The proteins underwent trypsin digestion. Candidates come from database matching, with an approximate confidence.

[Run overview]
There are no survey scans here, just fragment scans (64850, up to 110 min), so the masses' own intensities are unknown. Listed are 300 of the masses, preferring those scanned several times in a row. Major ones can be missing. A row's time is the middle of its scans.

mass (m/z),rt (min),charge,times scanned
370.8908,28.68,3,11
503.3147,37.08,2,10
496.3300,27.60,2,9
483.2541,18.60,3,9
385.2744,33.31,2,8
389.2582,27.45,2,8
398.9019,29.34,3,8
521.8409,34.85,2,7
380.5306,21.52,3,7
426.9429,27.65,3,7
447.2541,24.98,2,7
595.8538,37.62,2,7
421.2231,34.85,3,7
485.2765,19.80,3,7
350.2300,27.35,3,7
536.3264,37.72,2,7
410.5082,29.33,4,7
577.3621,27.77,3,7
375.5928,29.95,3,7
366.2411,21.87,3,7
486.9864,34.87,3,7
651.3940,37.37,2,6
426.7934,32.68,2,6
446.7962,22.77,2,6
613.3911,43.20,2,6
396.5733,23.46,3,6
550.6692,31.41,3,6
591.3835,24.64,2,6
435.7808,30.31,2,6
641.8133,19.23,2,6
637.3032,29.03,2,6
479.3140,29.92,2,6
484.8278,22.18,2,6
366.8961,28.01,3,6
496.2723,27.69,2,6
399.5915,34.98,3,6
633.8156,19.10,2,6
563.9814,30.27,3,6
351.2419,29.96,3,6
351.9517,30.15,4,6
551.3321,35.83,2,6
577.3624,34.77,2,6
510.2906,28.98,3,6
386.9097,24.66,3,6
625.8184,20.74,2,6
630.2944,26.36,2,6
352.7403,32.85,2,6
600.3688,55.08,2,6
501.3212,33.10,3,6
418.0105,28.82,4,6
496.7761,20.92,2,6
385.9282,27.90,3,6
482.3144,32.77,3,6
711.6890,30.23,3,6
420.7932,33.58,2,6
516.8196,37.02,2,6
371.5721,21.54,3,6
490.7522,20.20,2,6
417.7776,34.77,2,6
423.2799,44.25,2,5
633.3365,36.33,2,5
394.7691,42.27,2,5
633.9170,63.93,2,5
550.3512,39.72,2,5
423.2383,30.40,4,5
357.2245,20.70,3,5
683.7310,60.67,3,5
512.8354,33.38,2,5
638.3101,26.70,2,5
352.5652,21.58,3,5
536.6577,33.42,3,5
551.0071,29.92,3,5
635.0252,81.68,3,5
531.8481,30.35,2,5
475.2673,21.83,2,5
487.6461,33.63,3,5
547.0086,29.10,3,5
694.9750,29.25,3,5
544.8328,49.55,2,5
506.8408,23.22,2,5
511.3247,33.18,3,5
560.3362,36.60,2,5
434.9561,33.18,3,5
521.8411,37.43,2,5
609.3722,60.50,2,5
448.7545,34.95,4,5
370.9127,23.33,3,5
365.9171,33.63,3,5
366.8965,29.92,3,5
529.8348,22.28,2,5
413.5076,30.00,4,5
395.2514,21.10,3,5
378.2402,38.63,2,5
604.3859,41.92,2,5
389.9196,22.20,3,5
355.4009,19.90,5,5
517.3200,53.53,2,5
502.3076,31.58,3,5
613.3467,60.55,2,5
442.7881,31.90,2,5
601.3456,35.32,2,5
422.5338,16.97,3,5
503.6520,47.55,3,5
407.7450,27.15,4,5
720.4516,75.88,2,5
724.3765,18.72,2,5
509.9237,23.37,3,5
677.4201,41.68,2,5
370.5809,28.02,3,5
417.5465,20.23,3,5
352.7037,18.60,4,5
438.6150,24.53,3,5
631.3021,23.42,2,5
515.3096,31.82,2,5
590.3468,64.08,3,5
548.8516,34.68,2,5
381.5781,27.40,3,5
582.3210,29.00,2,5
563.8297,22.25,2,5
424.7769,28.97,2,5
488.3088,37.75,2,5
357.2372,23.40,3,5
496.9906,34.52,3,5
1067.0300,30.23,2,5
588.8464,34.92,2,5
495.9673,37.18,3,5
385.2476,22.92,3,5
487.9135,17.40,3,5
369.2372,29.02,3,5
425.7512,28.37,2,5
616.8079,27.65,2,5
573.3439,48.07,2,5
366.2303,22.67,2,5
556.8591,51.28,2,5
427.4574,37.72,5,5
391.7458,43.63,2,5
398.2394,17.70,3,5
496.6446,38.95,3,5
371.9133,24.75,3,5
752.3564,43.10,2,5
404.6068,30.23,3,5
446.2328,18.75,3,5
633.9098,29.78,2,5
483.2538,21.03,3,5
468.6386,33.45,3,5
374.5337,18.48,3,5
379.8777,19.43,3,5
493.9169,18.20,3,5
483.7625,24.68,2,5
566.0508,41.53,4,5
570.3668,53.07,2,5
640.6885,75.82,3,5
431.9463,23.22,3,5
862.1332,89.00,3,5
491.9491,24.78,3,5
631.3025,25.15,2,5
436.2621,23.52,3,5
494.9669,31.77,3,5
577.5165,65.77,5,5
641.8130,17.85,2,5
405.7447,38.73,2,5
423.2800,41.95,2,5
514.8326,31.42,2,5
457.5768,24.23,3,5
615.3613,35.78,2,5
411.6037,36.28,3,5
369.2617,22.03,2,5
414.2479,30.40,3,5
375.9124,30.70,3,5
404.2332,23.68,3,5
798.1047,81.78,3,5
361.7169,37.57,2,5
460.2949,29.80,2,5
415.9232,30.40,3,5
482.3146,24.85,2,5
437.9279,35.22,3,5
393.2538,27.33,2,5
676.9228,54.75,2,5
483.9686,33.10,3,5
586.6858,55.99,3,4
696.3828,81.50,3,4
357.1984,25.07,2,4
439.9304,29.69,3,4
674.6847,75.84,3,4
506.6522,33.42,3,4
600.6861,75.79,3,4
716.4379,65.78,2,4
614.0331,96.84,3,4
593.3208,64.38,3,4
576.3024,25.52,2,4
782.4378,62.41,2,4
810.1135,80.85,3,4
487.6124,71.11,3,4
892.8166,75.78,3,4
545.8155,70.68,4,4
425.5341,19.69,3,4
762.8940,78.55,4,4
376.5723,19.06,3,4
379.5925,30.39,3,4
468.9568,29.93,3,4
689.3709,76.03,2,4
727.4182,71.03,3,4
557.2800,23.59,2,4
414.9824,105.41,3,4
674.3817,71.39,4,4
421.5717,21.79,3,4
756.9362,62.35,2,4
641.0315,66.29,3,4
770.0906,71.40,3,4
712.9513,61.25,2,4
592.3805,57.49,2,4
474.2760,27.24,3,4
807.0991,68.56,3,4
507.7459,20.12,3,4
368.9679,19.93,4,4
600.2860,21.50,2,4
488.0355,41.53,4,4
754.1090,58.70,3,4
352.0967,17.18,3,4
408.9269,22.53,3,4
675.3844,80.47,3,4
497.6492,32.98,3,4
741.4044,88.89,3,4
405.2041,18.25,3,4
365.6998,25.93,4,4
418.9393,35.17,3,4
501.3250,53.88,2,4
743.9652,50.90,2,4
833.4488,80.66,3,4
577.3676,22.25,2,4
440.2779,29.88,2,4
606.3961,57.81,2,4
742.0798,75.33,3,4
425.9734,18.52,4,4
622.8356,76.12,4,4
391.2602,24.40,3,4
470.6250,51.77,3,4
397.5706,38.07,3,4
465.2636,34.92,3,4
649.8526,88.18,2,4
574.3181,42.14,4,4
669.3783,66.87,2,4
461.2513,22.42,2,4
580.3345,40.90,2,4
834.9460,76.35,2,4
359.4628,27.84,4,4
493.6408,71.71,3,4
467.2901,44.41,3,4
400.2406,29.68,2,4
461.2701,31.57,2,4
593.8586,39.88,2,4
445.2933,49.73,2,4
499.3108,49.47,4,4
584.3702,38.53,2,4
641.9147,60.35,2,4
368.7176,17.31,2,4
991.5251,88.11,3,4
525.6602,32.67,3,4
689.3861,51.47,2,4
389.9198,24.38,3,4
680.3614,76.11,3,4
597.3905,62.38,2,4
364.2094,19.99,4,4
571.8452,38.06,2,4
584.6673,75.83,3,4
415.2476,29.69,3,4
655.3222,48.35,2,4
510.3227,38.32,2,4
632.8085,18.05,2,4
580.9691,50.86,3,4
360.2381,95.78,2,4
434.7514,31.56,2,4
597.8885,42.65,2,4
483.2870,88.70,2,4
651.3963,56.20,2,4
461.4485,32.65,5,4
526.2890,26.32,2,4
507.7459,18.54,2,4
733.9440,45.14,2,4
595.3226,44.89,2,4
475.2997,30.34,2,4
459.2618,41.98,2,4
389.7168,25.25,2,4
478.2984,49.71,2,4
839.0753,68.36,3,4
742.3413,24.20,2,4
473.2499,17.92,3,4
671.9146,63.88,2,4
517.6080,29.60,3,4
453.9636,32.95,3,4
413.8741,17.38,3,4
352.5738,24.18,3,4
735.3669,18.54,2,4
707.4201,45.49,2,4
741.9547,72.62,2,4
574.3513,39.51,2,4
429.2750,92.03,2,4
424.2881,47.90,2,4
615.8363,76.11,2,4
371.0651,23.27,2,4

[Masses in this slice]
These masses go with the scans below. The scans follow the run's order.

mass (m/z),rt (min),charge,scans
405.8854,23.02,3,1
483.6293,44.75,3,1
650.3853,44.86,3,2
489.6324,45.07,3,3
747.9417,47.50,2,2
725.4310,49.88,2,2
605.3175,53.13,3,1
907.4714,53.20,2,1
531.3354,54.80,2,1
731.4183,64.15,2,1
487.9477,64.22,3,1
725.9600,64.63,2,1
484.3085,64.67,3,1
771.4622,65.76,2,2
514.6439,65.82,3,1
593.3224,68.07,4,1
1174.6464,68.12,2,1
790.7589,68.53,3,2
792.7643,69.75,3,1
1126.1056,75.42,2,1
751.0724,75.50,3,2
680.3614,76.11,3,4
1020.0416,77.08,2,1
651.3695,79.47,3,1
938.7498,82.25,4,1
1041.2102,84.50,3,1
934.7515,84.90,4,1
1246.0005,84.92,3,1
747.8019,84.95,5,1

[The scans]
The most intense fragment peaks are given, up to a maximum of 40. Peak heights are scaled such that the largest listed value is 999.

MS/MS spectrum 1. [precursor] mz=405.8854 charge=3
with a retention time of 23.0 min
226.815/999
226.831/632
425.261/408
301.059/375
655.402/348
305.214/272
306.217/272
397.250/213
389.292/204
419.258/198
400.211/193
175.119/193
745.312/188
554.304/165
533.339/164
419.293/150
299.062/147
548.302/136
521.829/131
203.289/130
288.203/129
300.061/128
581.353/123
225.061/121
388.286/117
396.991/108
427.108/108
Likeliest peptide: (+304.21)-NENEHLR
Certainty: strong
Explained peaks: 425.261 [y3], 305.214 [cleaved tag], 419.258 [b1], 400.211 [p-NH3+++], 175.119 [y1], 554.304 [y4], 548.302 [b2], 288.203 [y2]

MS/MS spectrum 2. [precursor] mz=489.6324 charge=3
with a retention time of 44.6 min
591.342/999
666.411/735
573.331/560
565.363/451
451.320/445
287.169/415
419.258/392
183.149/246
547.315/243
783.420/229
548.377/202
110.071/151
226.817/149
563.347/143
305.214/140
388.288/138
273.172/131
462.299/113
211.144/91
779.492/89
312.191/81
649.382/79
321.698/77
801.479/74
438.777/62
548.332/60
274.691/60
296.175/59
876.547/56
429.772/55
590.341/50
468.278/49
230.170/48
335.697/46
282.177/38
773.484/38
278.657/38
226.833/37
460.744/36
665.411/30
Likeliest peptide: (+304.21)-NATPITNK(+304.21)
Certainty: very strong
Explained peaks: 591.342 [b3], 666.411 [y3], 573.331 [b3-H2O], 565.363 [y2], 451.320 [y1], 419.258 [b1], 183.149 [PI-CO internal], 563.347 [a3], 305.214 [cleaved tag], 462.299 [a2], 211.144 [PI internal], 779.492 [y4], 312.191 [TPI internal], 649.382 [y3-NH3], 801.479 [b5], 438.777 [y5++], 548.332 [y2-NH3], 876.547 [y5], 429.772 [y5-H2O++], 773.484 [a5]

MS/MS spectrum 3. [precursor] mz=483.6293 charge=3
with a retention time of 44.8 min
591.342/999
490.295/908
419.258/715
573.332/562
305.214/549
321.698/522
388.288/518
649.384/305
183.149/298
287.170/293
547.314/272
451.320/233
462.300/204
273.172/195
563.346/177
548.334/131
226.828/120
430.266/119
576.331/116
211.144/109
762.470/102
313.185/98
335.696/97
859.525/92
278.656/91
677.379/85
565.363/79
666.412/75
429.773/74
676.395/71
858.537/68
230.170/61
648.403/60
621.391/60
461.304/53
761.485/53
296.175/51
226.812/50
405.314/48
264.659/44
Likeliest peptide: no confident match

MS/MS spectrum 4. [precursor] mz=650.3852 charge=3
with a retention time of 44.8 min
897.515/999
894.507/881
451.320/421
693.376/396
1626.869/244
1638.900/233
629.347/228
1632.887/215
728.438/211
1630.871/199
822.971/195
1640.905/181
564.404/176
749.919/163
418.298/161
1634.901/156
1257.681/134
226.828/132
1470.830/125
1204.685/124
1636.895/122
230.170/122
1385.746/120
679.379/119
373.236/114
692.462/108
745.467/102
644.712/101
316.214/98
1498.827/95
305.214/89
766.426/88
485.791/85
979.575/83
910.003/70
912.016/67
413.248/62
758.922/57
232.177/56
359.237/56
Likeliest peptide: (+304.21)-IGRNPQTGEQIK(+304.21)
Certainty: very strong
Explained peaks: 451.320 [y1], 693.376 [b10++], 629.347 [b9++], 728.438 [b4-NH3], 564.404 [y2], 749.919 [b11++], 418.298 [b1], 1257.681 [b9], 1470.830 [a11], 1204.685 [y8], 1385.746 [b10], 373.236 [b4++], 692.462 [y3], 745.467 [b4], 644.712 [p-NH3+++], 316.214 [b3++], 1498.827 [b11], 305.214 [cleaved tag], 766.426 [y11++], 485.791 [b6++], 979.575 [y6], 413.248 [b5-NH3++]

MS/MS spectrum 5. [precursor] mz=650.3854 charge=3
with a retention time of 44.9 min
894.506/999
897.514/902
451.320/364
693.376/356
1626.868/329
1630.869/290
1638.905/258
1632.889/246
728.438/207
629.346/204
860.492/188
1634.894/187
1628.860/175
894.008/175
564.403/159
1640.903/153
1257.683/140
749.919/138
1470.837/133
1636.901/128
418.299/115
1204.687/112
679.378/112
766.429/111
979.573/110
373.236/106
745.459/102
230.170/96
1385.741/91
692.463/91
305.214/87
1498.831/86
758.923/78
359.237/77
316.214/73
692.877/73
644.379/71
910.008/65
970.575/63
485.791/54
Same precursor as scan 4 and at about the same time. Recurring here: scan 4's b11, b11++, y1, y2, y3, y6, y8 and y11++.
Likeliest peptide: (+304.21)-IGRNPQTGEQIK(+304.21)
Certainty: very strong
Explained peaks: 451.320 [y1], 693.376 [b10++], 728.438 [b4-NH3], 629.346 [b9++], 564.403 [y2], 1257.683 [b9], 749.919 [b11++], 1470.837 [a11], 418.299 [b1], 1204.687 [y8], 766.429 [y11++], 979.573 [y6], 373.236 [b4++], 745.459 [b4], 1385.741 [b10], 692.463 [y3], 305.214 [cleaved tag], 1498.831 [b11], 316.214 [b3++], 644.379 [p-H2O+++], 970.575 [b6], 485.791 [b6++]

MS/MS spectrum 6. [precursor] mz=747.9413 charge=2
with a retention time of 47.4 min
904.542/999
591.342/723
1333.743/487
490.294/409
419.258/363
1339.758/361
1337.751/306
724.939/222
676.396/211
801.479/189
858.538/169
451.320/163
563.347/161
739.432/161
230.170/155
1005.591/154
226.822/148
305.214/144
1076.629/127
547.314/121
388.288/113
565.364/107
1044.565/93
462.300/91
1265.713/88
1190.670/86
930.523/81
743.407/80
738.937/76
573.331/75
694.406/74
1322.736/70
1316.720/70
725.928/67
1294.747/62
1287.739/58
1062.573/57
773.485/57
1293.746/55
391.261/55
Compared with scan 2, this peptide measures about 27.99 Da heavier. The peaks in common include scan 2's b1, b3, b5, y1 and y2. Moved by the same mass: scan 2's y3 to 694.406, y5 to 904.542.
Likeliest peptide: (+304.21)-NATPIT(+27.99)NK(+304.21)
Certainty: strong
Explained peaks: 904.542 [y5], 591.342 [b3], 490.294 [b2], 419.258 [b1], 676.396 [y3-H2O], 801.479 [b5], 451.320 [y1], 563.347 [a3], 739.432 [p-NH3++], 1005.591 [y6], 305.214 [cleaved tag], 1076.629 [y7], 565.364 [y2], 1044.565 [b7], 462.300 [a2], 930.523 [b6], 738.937 [p-H2O++], 573.331 [b3-H2O], 694.406 [y3], 773.485 [a5], 391.261 [a1]

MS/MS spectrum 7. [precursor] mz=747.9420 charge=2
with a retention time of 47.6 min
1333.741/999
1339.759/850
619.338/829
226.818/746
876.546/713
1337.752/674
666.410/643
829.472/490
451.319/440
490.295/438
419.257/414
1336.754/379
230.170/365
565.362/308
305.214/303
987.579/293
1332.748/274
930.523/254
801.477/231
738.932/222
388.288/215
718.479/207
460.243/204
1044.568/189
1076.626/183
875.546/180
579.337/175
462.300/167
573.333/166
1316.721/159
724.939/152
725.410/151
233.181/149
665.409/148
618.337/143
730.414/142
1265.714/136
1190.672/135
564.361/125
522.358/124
Same precursor as scan 6 and at about the same time. A modification may sit on another residue here, which would move the fragments between the two sites. The peaks in common include scan 6's b1, b2, b6, b7, y1, y2 and y7.
Likeliest peptide: (+304.21)-NAT(+27.99)PITNK(+304.21)
Certainty: strong
Explained peaks: 619.338 [b3], 876.546 [y5], 666.410 [y3], 829.472 [b5], 451.319 [y1], 490.295 [b2], 419.257 [b1], 565.362 [y2], 305.214 [cleaved tag], 987.579 [y6-H2O], 930.523 [b6], 801.477 [a5], 738.932 [p-H2O++], 1044.568 [b7], 1076.626 [y7], 462.300 [a2]

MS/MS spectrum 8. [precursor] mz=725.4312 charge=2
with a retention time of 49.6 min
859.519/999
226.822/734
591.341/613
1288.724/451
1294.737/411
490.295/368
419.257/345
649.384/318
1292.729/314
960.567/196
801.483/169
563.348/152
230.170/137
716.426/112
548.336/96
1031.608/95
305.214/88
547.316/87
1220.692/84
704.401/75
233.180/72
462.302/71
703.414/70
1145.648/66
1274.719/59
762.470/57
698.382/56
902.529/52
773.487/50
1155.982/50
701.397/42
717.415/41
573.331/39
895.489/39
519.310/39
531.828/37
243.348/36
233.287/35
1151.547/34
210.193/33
Compared with scan 2, the neutral mass is about 17.03 Da lighter. Recurring here: scan 2's b1, b3 and b5. Moved by the same mass: scan 2's y2 to 548.336, y3 to 649.384, y4 to 762.470, y5 to 859.519.
Likeliest peptide: (+304.21)-NATPITN(-17.03)K(+304.21)
Certainty: strong
Explained peaks: 859.519 [y5], 591.341 [b3], 490.295 [b2], 419.257 [b1], 649.384 [y3], 960.567 [y6], 801.483 [b5], 563.348 [a3], 716.426 [p-H2O++], 548.336 [y2], 1031.608 [y7], 305.214 [cleaved tag], 462.302 [a2], 762.470 [y4], 902.529 [b6], 773.487 [a5], 573.331 [b3-H2O]

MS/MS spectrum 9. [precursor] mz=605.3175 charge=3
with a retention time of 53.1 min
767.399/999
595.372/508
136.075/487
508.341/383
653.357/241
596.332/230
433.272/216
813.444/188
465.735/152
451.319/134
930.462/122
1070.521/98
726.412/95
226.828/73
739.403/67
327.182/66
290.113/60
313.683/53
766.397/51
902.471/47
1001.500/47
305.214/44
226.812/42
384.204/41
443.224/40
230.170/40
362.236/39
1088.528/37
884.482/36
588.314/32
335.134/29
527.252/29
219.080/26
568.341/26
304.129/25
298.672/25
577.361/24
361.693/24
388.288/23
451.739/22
Likeliest peptide: (+304.21)-GAYGNYASMSGK(+304.21)
Certainty: very strong
Explained peaks: 767.399 [b5], 595.372 [y3], 136.075 [immonium Y], 508.341 [y2], 653.357 [b4], 596.332 [b3], 433.272 [b2], 813.444 [y5], 451.319 [y1], 930.462 [b6], 1070.521 [b8-H2O], 726.412 [y4], 739.403 [a5], 902.471 [a6], 1001.500 [b7], 305.214 [cleaved tag], 362.236 [b1], 1088.528 [b8], 884.482 [y6], 335.134 [YGN internal], 219.080 [SM internal], 568.341 [a3], 577.361 [y3-H2O]

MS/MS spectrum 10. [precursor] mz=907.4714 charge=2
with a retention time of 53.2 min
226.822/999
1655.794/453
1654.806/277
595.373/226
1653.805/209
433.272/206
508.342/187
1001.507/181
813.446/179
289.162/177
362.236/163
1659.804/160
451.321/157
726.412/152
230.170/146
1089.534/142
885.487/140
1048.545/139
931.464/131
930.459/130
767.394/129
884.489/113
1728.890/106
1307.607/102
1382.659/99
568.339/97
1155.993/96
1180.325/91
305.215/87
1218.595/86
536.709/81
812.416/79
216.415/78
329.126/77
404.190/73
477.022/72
Same neutral mass as scan 9, in a different charge state and at about the same time. Recurring here: that scan's b6, b7, y1, y2, y3, y4, y5 and y6.
Likeliest peptide: (+304.21)-GAYGNYASMSGK(+304.21)
Certainty: very strong
Explained peaks: 595.373 [y3], 433.272 [b2], 508.342 [y2], 1001.507 [b7], 813.446 [y5], 362.236 [b1], 451.321 [y1], 726.412 [y4], 931.464 [b6 13C], 930.459 [b6], 767.394 [b5], 884.489 [y6], 568.339 [a3], 305.215 [cleaved tag], 1218.595 [y9]

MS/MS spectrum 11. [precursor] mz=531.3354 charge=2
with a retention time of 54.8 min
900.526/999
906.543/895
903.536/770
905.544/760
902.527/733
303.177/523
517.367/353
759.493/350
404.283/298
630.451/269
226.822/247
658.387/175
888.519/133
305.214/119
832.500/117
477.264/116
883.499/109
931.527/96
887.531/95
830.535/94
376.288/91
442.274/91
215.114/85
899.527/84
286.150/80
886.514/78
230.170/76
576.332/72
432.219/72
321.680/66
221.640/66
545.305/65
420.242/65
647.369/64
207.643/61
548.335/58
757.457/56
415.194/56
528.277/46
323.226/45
Likeliest peptide: (+304.21)-VLIEAGR
Certainty: very strong
Explained peaks: 303.177 [y3], 517.367 [b2], 759.493 [b4], 404.283 [b1], 630.451 [b3], 658.387 [y6], 305.214 [cleaved tag], 830.535 [b5], 376.288 [a1], 215.114 [y2-NH3], 286.150 [y3-NH3], 432.219 [y4], 545.305 [y5], 415.194 [y4-NH3], 528.277 [y5-NH3]

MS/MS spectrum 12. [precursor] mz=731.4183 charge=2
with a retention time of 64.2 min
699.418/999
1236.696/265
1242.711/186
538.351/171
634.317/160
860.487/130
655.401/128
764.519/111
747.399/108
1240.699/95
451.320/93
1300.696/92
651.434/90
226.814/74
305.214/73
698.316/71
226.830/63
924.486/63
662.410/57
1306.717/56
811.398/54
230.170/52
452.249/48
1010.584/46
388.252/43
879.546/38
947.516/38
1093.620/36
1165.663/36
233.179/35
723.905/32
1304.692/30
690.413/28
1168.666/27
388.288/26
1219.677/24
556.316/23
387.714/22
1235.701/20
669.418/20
Likeliest peptide: (+304.21)-M(+15.99)MDLISK(+304.21)
Certainty: very strong
Explained peaks: 699.418 [p-CH4SO++], 538.351 [y2], 634.317 [b3-CH4SO], 860.487 [b5-CH4SO], 764.519 [y4], 747.399 [b4-CH4SO], 451.320 [y1], 651.434 [y3], 305.214 [cleaved tag], 698.316 [b3], 924.486 [b5], 811.398 [b4], 452.249 [b1], 1010.584 [y6], 879.546 [y5], 947.516 [b6-CH4SO]

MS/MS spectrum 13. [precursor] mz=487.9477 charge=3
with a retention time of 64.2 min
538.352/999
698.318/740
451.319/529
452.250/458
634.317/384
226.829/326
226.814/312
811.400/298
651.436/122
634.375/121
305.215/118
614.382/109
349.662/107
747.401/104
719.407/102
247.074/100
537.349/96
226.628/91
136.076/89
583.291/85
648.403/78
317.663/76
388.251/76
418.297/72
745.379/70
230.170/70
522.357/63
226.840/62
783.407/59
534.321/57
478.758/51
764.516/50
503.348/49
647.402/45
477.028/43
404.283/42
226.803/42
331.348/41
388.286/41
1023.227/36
Same neutral mass as scan 12, at another charge and at about the same time. Shared peaks include that scan's b1, b3, b4, y1, y2, y3 and y4.
Likeliest peptide: (+304.21)-M(+15.99)MDLISK(+304.21)
Certainty: very strong
Explained peaks: 538.352 [y2], 698.318 [b3], 451.319 [y1], 452.250 [b1], 634.317 [b3-CH4SO], 811.400 [b4], 651.436 [y3], 305.215 [cleaved tag], 747.401 [b4-CH4SO], 247.074 [MD internal], 583.291 [b2], 783.407 [a4], 764.516 [y4]

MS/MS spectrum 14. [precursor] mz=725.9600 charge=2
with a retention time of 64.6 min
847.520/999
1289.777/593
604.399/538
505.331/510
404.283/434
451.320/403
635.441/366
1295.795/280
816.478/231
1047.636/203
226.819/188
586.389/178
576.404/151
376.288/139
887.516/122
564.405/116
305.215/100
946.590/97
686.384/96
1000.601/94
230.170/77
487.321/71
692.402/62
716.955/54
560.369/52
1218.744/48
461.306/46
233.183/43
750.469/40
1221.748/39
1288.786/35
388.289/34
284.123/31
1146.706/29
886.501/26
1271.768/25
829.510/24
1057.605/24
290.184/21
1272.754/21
Likeliest peptide: (+304.21)-VTVPDAIK(+304.21)
Certainty: very strong
Explained peaks: 847.520 [y5], 604.399 [b3], 505.331 [b2], 404.283 [b1], 451.320 [y1], 635.441 [y3], 816.478 [b5], 1047.636 [y7], 586.389 [b3-H2O], 576.404 [a3], 376.288 [a1], 887.516 [b6], 564.405 [y2], 305.215 [cleaved tag], 946.590 [y6], 1000.601 [b7], 487.321 [b2-H2O], 716.955 [p-H2O++], 750.469 [y4], 284.123 [PDA internal], 829.510 [y5-H2O]

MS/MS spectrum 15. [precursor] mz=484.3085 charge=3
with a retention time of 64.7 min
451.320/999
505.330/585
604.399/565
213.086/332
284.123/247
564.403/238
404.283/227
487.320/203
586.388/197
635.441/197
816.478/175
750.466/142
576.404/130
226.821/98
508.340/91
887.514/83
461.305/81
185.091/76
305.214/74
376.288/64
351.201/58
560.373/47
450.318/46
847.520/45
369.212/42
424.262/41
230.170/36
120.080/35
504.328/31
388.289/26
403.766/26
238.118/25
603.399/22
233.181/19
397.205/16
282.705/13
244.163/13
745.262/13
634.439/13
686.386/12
Same neutral mass as scan 14, at another charge and at about the same time. Recurring here: that scan's b3, b5, b6, y1, y2, y3, y4 and y5.
Likeliest peptide: (+304.21)-VTVPDAIK(+304.21)
Certainty: very strong
Explained peaks: 451.320 [y1], 505.330 [b2], 604.399 [b3], 213.086 [PD internal], 284.123 [PDA internal], 564.403 [y2], 404.283 [b1], 487.320 [b2-H2O], 586.388 [b3-H2O], 635.441 [y3], 816.478 [b5], 750.466 [y4], 576.404 [a3], 887.514 [b6], 185.091 [PD-CO internal], 305.214 [cleaved tag], 376.288 [a1], 847.520 [y5], 424.262 [y5++], 397.205 [PDAI internal], 282.705 [y2++]

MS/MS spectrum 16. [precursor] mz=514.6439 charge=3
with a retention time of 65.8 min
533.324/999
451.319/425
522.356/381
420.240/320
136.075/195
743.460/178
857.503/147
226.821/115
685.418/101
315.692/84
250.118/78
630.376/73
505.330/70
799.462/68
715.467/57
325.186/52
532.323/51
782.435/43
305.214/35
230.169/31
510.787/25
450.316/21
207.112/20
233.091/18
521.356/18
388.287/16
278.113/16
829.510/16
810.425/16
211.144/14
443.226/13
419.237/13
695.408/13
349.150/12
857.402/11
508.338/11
Likeliest peptide: (+304.21)-DLPINYAK(+304.21)
Certainty: moderate
Other possibilities: (+304.21)-DIPINYAK(+304.21) [very weak]
Explained peaks (best match): 533.324 [b2], 451.319 [y1], 522.356 [y2], 420.240 [b1], 136.075 [immonium Y], 743.460 [b4], 857.503 [b5], 685.418 [y3], 250.118 [NY-CO internal], 630.376 [b3], 505.330 [a2], 799.462 [y4], 715.467 [a4], 325.186 [PIN internal], 782.435 [y4-NH3], 305.214 [cleaved tag], 278.113 [NY internal], 829.510 [a5], 211.144 [LP internal], 349.150 [NYA internal]

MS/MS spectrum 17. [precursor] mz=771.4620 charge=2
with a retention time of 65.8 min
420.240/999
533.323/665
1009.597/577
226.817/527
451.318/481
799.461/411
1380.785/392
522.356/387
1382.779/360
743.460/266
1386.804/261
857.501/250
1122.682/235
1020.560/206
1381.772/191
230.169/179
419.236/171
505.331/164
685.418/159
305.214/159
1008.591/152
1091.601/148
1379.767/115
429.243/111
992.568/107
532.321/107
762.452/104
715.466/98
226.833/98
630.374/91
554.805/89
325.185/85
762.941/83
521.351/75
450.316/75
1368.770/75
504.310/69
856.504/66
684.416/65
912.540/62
Likeliest peptide: (+304.21)-DLPINYAK(+304.21)
Certainty: moderate
Other possibilities: (+304.21)-DIPINYAK(+304.21) [very weak]
Explained peaks (best match): 420.240 [b1], 533.323 [b2], 1009.597 [y6], 451.318 [y1], 799.461 [y4], 522.356 [y2], 743.460 [b4], 857.501 [b5], 1122.682 [y7], 1020.560 [b6], 505.331 [a2], 685.418 [y3], 305.214 [cleaved tag], 1091.601 [b7], 992.568 [y6-NH3], 762.452 [p-H2O++], 715.466 [a4], 630.374 [b3], 325.185 [PIN internal], 762.941 [p-NH3++], 912.540 [y5]

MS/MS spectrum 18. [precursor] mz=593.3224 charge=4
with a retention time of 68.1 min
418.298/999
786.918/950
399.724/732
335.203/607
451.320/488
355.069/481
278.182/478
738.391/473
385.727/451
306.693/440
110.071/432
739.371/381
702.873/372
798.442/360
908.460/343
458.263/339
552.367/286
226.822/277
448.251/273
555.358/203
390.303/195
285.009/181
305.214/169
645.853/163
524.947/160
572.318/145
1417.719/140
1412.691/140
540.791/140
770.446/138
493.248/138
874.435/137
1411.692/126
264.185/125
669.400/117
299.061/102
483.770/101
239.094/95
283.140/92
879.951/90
Likeliest peptide: (+304.21)-LHGGEPANFLDVGGGATK(+304.21), carrying a sodium ion in place of a proton (+21.982 Da) at an undetermined site
Certainty: strong
Explained peaks: 418.298 [b1], 786.918 [y13++], 399.724 [b5++], 335.203 [b4++], 451.320 [y1], 278.182 [b2++], 738.391 [y12++], 306.693 [b3++], 110.071 [immonium H], 739.371 [b11++], 702.873 [y11++], 798.442 [b5], 908.460 [y16++], 552.367 [y2], 448.251 [b6++], 555.358 [b2], 390.303 [a1], 305.214 [cleaved tag], 645.853 [y10++], 572.318 [y9++], 540.791 [b8++], 770.446 [a5], 874.435 [b15++], 669.400 [b4], 483.770 [b7++], 283.140 [PAN internal], 879.951 [y15++]

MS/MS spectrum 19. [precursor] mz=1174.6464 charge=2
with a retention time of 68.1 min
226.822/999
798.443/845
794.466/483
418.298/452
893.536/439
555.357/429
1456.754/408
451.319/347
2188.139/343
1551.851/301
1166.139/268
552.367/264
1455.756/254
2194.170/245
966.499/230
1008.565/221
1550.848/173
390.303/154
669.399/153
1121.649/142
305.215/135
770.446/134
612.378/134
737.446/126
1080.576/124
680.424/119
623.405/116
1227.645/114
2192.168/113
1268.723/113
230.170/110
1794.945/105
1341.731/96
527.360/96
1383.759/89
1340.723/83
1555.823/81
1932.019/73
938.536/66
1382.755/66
Against scan 18, the neutral mass is about 21.98 Da lighter. Recurring here: scan 18's b1, b2, b4, b5, y1 and y2.
Likeliest peptide: (+304.21)-LHGGEPANFLDVGGGATK(+304.21)
Certainty: very strong
Explained peaks: 798.443 [b5], 794.466 [y6], 418.298 [b1], 893.536 [y7], 555.357 [b2], 1456.754 [b11 13C], 451.319 [y1], 1551.851 [y13 13C], 1166.139 [p-NH3++], 552.367 [y2], 1455.756 [b11], 1008.565 [y8], 1550.848 [y13], 390.303 [a1], 669.399 [b4], 1121.649 [y9], 305.215 [cleaved tag], 770.446 [a5], 612.378 [b3], 737.446 [y5], 1080.576 [b8], 680.424 [y4], 623.405 [y3], 1227.645 [b9], 1268.723 [y10], 1341.731 [b10 13C], 527.360 [a2], 1383.759 [y11 13C], 1340.723 [b10], 1382.755 [y11]

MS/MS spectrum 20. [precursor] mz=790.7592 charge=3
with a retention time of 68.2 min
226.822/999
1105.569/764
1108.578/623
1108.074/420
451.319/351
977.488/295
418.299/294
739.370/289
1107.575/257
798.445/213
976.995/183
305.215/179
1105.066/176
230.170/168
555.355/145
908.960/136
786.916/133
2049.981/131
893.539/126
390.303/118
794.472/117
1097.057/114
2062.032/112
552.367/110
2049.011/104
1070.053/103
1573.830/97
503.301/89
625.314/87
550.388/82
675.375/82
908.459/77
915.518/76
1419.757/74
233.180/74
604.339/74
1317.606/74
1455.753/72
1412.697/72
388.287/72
Likeliest peptide: (+304.21)-LHGGEPANFLDVGGGATK(+304.21) and a sodium ion in place of a proton (+21.982 Da), position not fixed by the fragments
Certainty: weak
Explained peaks: 451.319 [y1], 977.488 [y17++ 13C], 418.299 [b1], 739.370 [b11++], 798.445 [b5], 976.995 [y17++], 305.215 [cleaved tag], 555.355 [b2], 908.960 [y16++ 13C], 786.916 [y13++], 893.539 [y7], 390.303 [a1], 794.472 [y6], 552.367 [y2], 908.459 [y16++]

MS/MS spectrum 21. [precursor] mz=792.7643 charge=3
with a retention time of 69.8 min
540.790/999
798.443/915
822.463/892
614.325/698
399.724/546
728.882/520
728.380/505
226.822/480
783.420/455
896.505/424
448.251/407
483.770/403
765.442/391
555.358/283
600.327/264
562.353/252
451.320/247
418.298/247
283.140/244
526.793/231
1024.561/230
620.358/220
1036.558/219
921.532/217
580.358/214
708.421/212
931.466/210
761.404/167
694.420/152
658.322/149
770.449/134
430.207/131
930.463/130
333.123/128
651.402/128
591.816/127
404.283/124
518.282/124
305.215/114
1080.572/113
Against scan 19, the neutral mass is about 27.99 Da heavier. The peaks in common include that scan's b1, b2, b5, b8 and y1. Shifted by that mass: that scan's y2 to 580.358, y3 to 651.402, y4 to 708.421, y5 to 765.442, y6 to 822.463.
Likeliest peptide: (+304.21)-LHGGEPANFLDVGGGAT(+27.99)K(+304.21)
Certainty: strong
Explained peaks: 540.790 [b8++], 798.443 [b5], 822.463 [y6], 614.325 [b9++], 399.724 [b5++], 728.882 [b11++ 13C], 728.380 [b11++], 448.251 [b6++], 483.770 [b7++], 765.442 [y5], 555.358 [b2], 562.353 [y2-H2O], 451.320 [y1], 418.298 [b1], 283.140 [PAN internal], 1036.558 [y8], 921.532 [y7], 580.358 [y2], 708.421 [y4], 658.322 [PANFLD internal], 770.449 [a5], 430.207 [PANF internal], 651.402 [y3], 305.215 [cleaved tag], 1080.572 [b8]

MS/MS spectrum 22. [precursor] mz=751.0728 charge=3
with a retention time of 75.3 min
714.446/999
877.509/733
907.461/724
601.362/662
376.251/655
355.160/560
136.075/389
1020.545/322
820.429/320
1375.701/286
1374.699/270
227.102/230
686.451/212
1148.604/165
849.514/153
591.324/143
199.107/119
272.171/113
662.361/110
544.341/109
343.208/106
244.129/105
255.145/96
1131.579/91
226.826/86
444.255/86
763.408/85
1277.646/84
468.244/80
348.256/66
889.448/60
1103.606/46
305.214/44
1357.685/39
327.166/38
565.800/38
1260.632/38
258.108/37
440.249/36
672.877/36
Likeliest peptide: (+304.21)-APAGLYPEQLSGTAFTAPR
Certainty: very strong
Explained peaks: 714.446 [b5], 877.509 [b6], 907.461 [y9], 601.362 [b4], 376.251 [b1], 355.160 [PEQ internal], 136.075 [immonium Y], 1020.545 [y10], 820.429 [y8], 1375.701 [y13 13C], 1374.699 [y13], 227.102 [PE internal], 686.451 [a5], 1148.604 [y11], 849.514 [a6], 591.324 [y5], 199.107 [PE-CO internal], 272.171 [y2], 662.361 [y6], 544.341 [b3], 343.208 [y3], 255.145 [y2-NH3], 1131.579 [y11-NH3], 444.255 [y4], 763.408 [y7], 1277.646 [y12], 468.244 [PEQL internal], 348.256 [a1], 889.448 [y9-H2O], 1103.606 [b8], 305.214 [cleaved tag], 1357.685 [y13-NH3], 565.800 [y11-H2O++], 258.108 [EQ internal]

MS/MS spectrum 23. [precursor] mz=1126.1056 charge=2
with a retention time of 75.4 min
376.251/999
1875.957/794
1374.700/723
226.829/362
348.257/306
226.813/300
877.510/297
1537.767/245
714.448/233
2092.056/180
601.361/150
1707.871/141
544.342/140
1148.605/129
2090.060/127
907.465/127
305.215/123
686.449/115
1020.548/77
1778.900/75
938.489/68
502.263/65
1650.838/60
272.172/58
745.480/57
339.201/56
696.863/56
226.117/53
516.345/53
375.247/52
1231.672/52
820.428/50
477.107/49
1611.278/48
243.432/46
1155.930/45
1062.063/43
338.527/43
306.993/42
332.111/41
Same neutral mass as scan 22, at another charge and at about the same time. Shared peaks include scan 22's b5, b6, y2, y8, y9, y10, y11 and y13.
Likeliest peptide: (+304.21)-APAGLYPEQLSGTAFTAPR
Certainty: very strong
Explained peaks: 376.251 [b1], 1875.957 [y18], 1374.700 [y13], 348.257 [a1], 877.510 [b6], 1537.767 [y14], 714.448 [b5], 601.361 [b4], 1707.871 [y16], 544.342 [b3], 1148.605 [y11], 907.465 [y9], 305.215 [cleaved tag], 686.449 [a5], 1020.548 [y10], 1778.900 [y17], 938.489 [y18++], 502.263 [y10-NH3++], 1650.838 [y15], 272.172 [y2], 339.201 [PAGL internal], 226.117 [PAG internal], 516.345 [a3], 1231.672 [b9], 820.428 [y8]

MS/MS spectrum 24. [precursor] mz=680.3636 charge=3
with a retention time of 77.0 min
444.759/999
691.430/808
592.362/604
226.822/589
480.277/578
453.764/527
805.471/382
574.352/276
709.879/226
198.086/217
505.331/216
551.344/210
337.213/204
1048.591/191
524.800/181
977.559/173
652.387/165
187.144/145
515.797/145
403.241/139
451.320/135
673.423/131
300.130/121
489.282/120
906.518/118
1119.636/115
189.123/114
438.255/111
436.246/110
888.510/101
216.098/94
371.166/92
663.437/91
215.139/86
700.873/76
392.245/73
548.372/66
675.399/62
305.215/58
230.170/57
Likeliest peptide: (+304.21)-SLSVNTAAAGGNASLMTIG
Certainty: very strong
Explained peaks: 691.430 [b4], 592.362 [b3], 805.471 [b5], 574.352 [b3-H2O], 505.331 [b2], 1048.591 [b8], 977.559 [b7], 673.423 [b4-H2O], 300.130 [AGGN internal], 906.518 [b6], 1119.636 [b9], 189.123 [y2], 888.510 [b6-H2O], 663.437 [a4], 392.245 [b1], 305.215 [cleaved tag]

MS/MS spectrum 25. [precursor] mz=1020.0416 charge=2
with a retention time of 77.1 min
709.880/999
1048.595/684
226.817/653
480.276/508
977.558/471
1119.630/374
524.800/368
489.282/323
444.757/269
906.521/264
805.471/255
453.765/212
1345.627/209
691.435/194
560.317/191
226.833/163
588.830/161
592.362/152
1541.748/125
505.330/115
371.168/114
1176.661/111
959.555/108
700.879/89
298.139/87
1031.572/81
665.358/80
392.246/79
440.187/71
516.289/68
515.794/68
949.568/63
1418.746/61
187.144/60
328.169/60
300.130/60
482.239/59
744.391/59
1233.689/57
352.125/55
The same neutral mass as scan 24, at another charge and at about the same time. Shared peaks include that scan's b2, b3, b4, b5, b6, b7, b8 and b9.
Likeliest peptide: (+304.21)-SLSVNTAAAGGNASLMTIG
Certainty: very strong
Explained peaks: 1048.595 [b8], 977.558 [b7], 1119.630 [b9], 906.521 [b6], 805.471 [b5], 691.435 [b4], 592.362 [b3], 505.330 [b2], 1176.661 [b10], 959.555 [b7-H2O], 1031.572 [b8-NH3], 392.246 [b1], 516.289 [y5-H2O], 949.568 [a7], 1418.746 [b13], 300.130 [AGGN internal]

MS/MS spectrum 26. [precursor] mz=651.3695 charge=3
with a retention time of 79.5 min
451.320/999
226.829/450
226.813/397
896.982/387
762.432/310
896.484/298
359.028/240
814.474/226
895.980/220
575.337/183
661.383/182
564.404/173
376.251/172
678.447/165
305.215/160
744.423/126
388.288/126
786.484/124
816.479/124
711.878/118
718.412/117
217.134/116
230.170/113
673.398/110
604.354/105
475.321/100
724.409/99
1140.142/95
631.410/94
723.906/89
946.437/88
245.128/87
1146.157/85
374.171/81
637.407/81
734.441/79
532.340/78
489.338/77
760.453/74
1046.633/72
Likeliest peptide: (+304.21)-AEERDFLLGSLQLR as its M+1 isotope
Certainty: strong
Explained peaks: 376.251 [b1], 305.215 [cleaved tag], 786.484 [y7], 711.878 [b10++], 673.398 [y6], 724.409 [y12++ 13C], 723.906 [y12++], 1046.633 [y9]

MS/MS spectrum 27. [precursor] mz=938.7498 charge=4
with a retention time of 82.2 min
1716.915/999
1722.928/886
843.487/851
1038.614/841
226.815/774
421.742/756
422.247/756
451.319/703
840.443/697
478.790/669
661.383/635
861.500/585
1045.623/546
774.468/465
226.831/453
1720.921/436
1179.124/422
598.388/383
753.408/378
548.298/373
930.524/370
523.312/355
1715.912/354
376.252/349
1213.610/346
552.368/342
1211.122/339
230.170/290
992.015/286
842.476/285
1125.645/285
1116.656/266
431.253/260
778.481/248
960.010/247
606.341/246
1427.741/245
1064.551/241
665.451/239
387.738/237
Likeliest peptide: (+304.21)-NELLSLAAQSPNQVTGVRPN(+0.98)GLEDTPM(+15.99)FK(+304.21)
Certainty: moderate
Other possibilities: (+304.21)-NELLSLAAQSPNQVTGVRPN(+0.98)GLEDTP(+15.99)MFK(+304.21) [very weak]
Explained peaks (best match): 843.487 [b5-H2O], 421.742 [y4++], 422.247 [y4++ 13C], 451.319 [y1], 661.383 [b3], 861.500 [b5], 1045.623 [b7], 774.468 [b4], 1179.124 [y19-CH4SO++], 598.388 [y2], 548.298 [b2], 1211.122 [y19++], 992.015 [y15++], 842.476 [y4], 1116.656 [b8], 778.481 [y4-CH4SO], 960.010 [y15-CH4SO++]

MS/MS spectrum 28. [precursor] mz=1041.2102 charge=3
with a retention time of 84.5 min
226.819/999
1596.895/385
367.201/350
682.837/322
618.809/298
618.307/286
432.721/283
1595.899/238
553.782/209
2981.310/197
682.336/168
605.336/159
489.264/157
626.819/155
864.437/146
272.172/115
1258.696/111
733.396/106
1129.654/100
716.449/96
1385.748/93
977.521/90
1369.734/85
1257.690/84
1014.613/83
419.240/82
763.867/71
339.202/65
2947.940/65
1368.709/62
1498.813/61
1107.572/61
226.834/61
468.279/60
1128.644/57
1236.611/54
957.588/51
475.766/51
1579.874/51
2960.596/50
Likeliest peptide: (+304.21)-YHQMLEEQYPLQENGQILLAFPR
Certainty: very strong
Explained peaks: 1596.895 [y14 13C], 367.201 [b3++], 618.809 [b7++ 13C], 618.307 [b7++], 432.721 [b4++], 1595.899 [y14], 553.782 [b6++], 682.336 [b8++], 605.336 [b2], 489.264 [b5++], 864.437 [b4], 272.172 [y2], 1258.696 [y11 13C], 733.396 [b3], 716.449 [y6], 1385.748 [y12], 977.521 [b5], 1257.690 [y11], 1014.613 [y9], 419.240 [y3], 763.867 [b9++], 339.202 [PLQ internal], 468.279 [b1], 1128.644 [y10], 957.588 [y8]

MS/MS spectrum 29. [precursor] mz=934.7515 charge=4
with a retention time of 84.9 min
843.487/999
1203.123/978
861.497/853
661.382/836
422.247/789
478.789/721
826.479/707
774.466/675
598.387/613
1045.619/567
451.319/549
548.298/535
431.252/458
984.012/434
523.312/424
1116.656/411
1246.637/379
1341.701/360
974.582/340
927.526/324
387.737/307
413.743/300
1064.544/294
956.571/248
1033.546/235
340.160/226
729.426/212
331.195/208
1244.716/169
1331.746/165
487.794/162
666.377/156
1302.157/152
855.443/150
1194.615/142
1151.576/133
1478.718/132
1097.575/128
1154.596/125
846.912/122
Likeliest peptide: (+304.21)-NELLSLAAQSPNQVTGVRPN(+0.98)GLEDTPMFK(+304.21)
Certainty: strong
Explained peaks: 843.487 [b5-H2O], 1203.123 [y19++], 861.497 [b5], 661.382 [b3], 826.479 [y4], 774.466 [b4], 598.387 [y2], 1045.619 [b7], 451.319 [y1], 548.298 [b2], 984.012 [y15++], 1116.656 [b8], 1246.637 [y20++], 1341.701 [y9], 974.582 [b6], 927.526 [y5], 413.743 [y4++], 956.571 [b6-H2O], 1033.546 [y16++], 340.160 [PNQ internal], 729.426 [y3], 1244.716 [b9], 1331.746 [b10], 1302.157 [y21-NH3++], 855.443 [y12++], 1194.615 [y19-NH3++], 1097.575 [y17++], 1154.596 [y18++]

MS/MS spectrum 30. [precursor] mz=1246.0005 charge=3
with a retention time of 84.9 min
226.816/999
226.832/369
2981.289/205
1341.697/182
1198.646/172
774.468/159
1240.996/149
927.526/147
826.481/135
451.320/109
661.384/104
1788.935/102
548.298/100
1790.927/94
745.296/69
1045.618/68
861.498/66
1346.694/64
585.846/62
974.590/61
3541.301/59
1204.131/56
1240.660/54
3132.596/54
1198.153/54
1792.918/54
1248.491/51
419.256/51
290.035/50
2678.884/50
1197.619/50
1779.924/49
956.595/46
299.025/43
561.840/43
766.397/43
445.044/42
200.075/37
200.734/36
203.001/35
The same neutral mass as scan 29, at another charge and at about the same time. Recurring here: scan 29's b4, b5, b6, b7, y1, y4, y5 and y9.
Likeliest peptide: (+304.21)-NELLSLAAQSPNQVTGVRPN(+0.98)GLEDTPMFK(+304.21)
Certainty: strong
Explained peaks: 1341.697 [y9], 774.468 [b4], 927.526 [y5], 826.481 [y4], 451.320 [y1], 661.384 [b3], 548.298 [b2], 1790.927 [y13-H2O], 1045.618 [b7], 861.498 [b5], 974.590 [b6], 1198.153 [b20++], 419.256 [b1]

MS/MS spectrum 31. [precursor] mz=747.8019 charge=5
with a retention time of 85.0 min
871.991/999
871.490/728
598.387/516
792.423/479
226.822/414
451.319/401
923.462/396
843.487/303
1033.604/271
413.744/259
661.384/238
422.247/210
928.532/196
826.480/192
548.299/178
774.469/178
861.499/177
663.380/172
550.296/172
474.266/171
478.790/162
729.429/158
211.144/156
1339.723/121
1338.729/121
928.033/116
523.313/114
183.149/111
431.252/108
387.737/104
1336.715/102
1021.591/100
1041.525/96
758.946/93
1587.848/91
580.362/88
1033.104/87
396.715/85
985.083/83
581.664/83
Against scan 29, the neutral mass is about 1.00 Da lighter. Shared peaks include scan 29's b3, b4, b5, y1, y2, y3, y4 and y4++.
Likeliest peptide: (+304.21)-NELLSLAAQSPNQVTGVRPNGLEDTPMFK(+304.21)
Certainty: strong
Explained peaks: 598.387 [y2], 451.319 [y1], 843.487 [b5-H2O], 413.744 [y4++], 661.384 [b3], 826.480 [y4], 548.299 [b2], 774.469 [b4], 861.499 [b5], 729.429 [y3]

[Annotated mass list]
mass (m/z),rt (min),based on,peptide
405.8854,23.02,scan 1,(+304.21)-NENEHLR
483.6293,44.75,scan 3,no label
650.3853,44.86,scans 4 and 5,(+304.21)-IGRNPQTGEQIK(+304.21)
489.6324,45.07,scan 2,(+304.21)-NATPITNK(+304.21)
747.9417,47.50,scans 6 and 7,(+304.21)-NATPIT(+27.99)NK(+304.21)
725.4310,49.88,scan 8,(+304.21)-NATPITN(-17.03)K(+304.21)
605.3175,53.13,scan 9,(+304.21)-GAYGNYASMSGK(+304.21)
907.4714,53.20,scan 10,(+304.21)-GAYGNYASMSGK(+304.21)
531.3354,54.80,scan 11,(+304.21)-VLIEAGR
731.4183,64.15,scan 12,(+304.21)-M(+15.99)MDLISK(+304.21)
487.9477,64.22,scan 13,(+304.21)-M(+15.99)MDLISK(+304.21)
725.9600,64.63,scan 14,(+304.21)-VTVPDAIK(+304.21)
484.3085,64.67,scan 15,(+304.21)-VTVPDAIK(+304.21)
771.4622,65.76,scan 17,(+304.21)-DLPINYAK(+304.21) (I or L uncertain)
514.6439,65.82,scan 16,(+304.21)-DLPINYAK(+304.21) (I or L uncertain)
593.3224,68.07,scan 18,(+304.21)-LHGGEPANFLDVGGGATK(+304.21) + a sodium ion in place of a proton (+21.982 Da) (site open)
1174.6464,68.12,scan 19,(+304.21)-LHGGEPANFLDVGGGATK(+304.21)
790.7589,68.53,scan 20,(+304.21)-LHGGEPANFLDVGGGATK(+304.21) with a sodium ion in place of a proton (+21.982 Da) (unlocalised) (only a guess)
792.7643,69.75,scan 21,(+304.21)-LHGGEPANFLDVGGGAT(+27.99)K(+304.21)
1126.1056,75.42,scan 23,(+304.21)-APAGLYPEQLSGTAFTAPR
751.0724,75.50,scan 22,(+304.21)-APAGLYPEQLSGTAFTAPR
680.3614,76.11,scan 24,(+304.21)-SLSVNTAAAGGNASLMTIG
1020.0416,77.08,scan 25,(+304.21)-SLSVNTAAAGGNASLMTIG
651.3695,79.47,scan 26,(+304.21)-AEERDFLLGSLQLR as its M+1 isotope
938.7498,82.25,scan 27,(+304.21)-NELLSLAAQSPNQVTGVRPN(+0.98)GLEDTPM(+15.99)FK(+304.21) (uncertain)
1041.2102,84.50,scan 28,(+304.21)-YHQMLEEQYPLQENGQILLAFPR
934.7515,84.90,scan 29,(+304.21)-NELLSLAAQSPNQVTGVRPN(+0.98)GLEDTPMFK(+304.21)
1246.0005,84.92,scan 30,(+304.21)-NELLSLAAQSPNQVTGVRPN(+0.98)GLEDTPMFK(+304.21)
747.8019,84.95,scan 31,(+304.21)-NELLSLAAQSPNQVTGVRPNGLEDTPMFK(+304.21)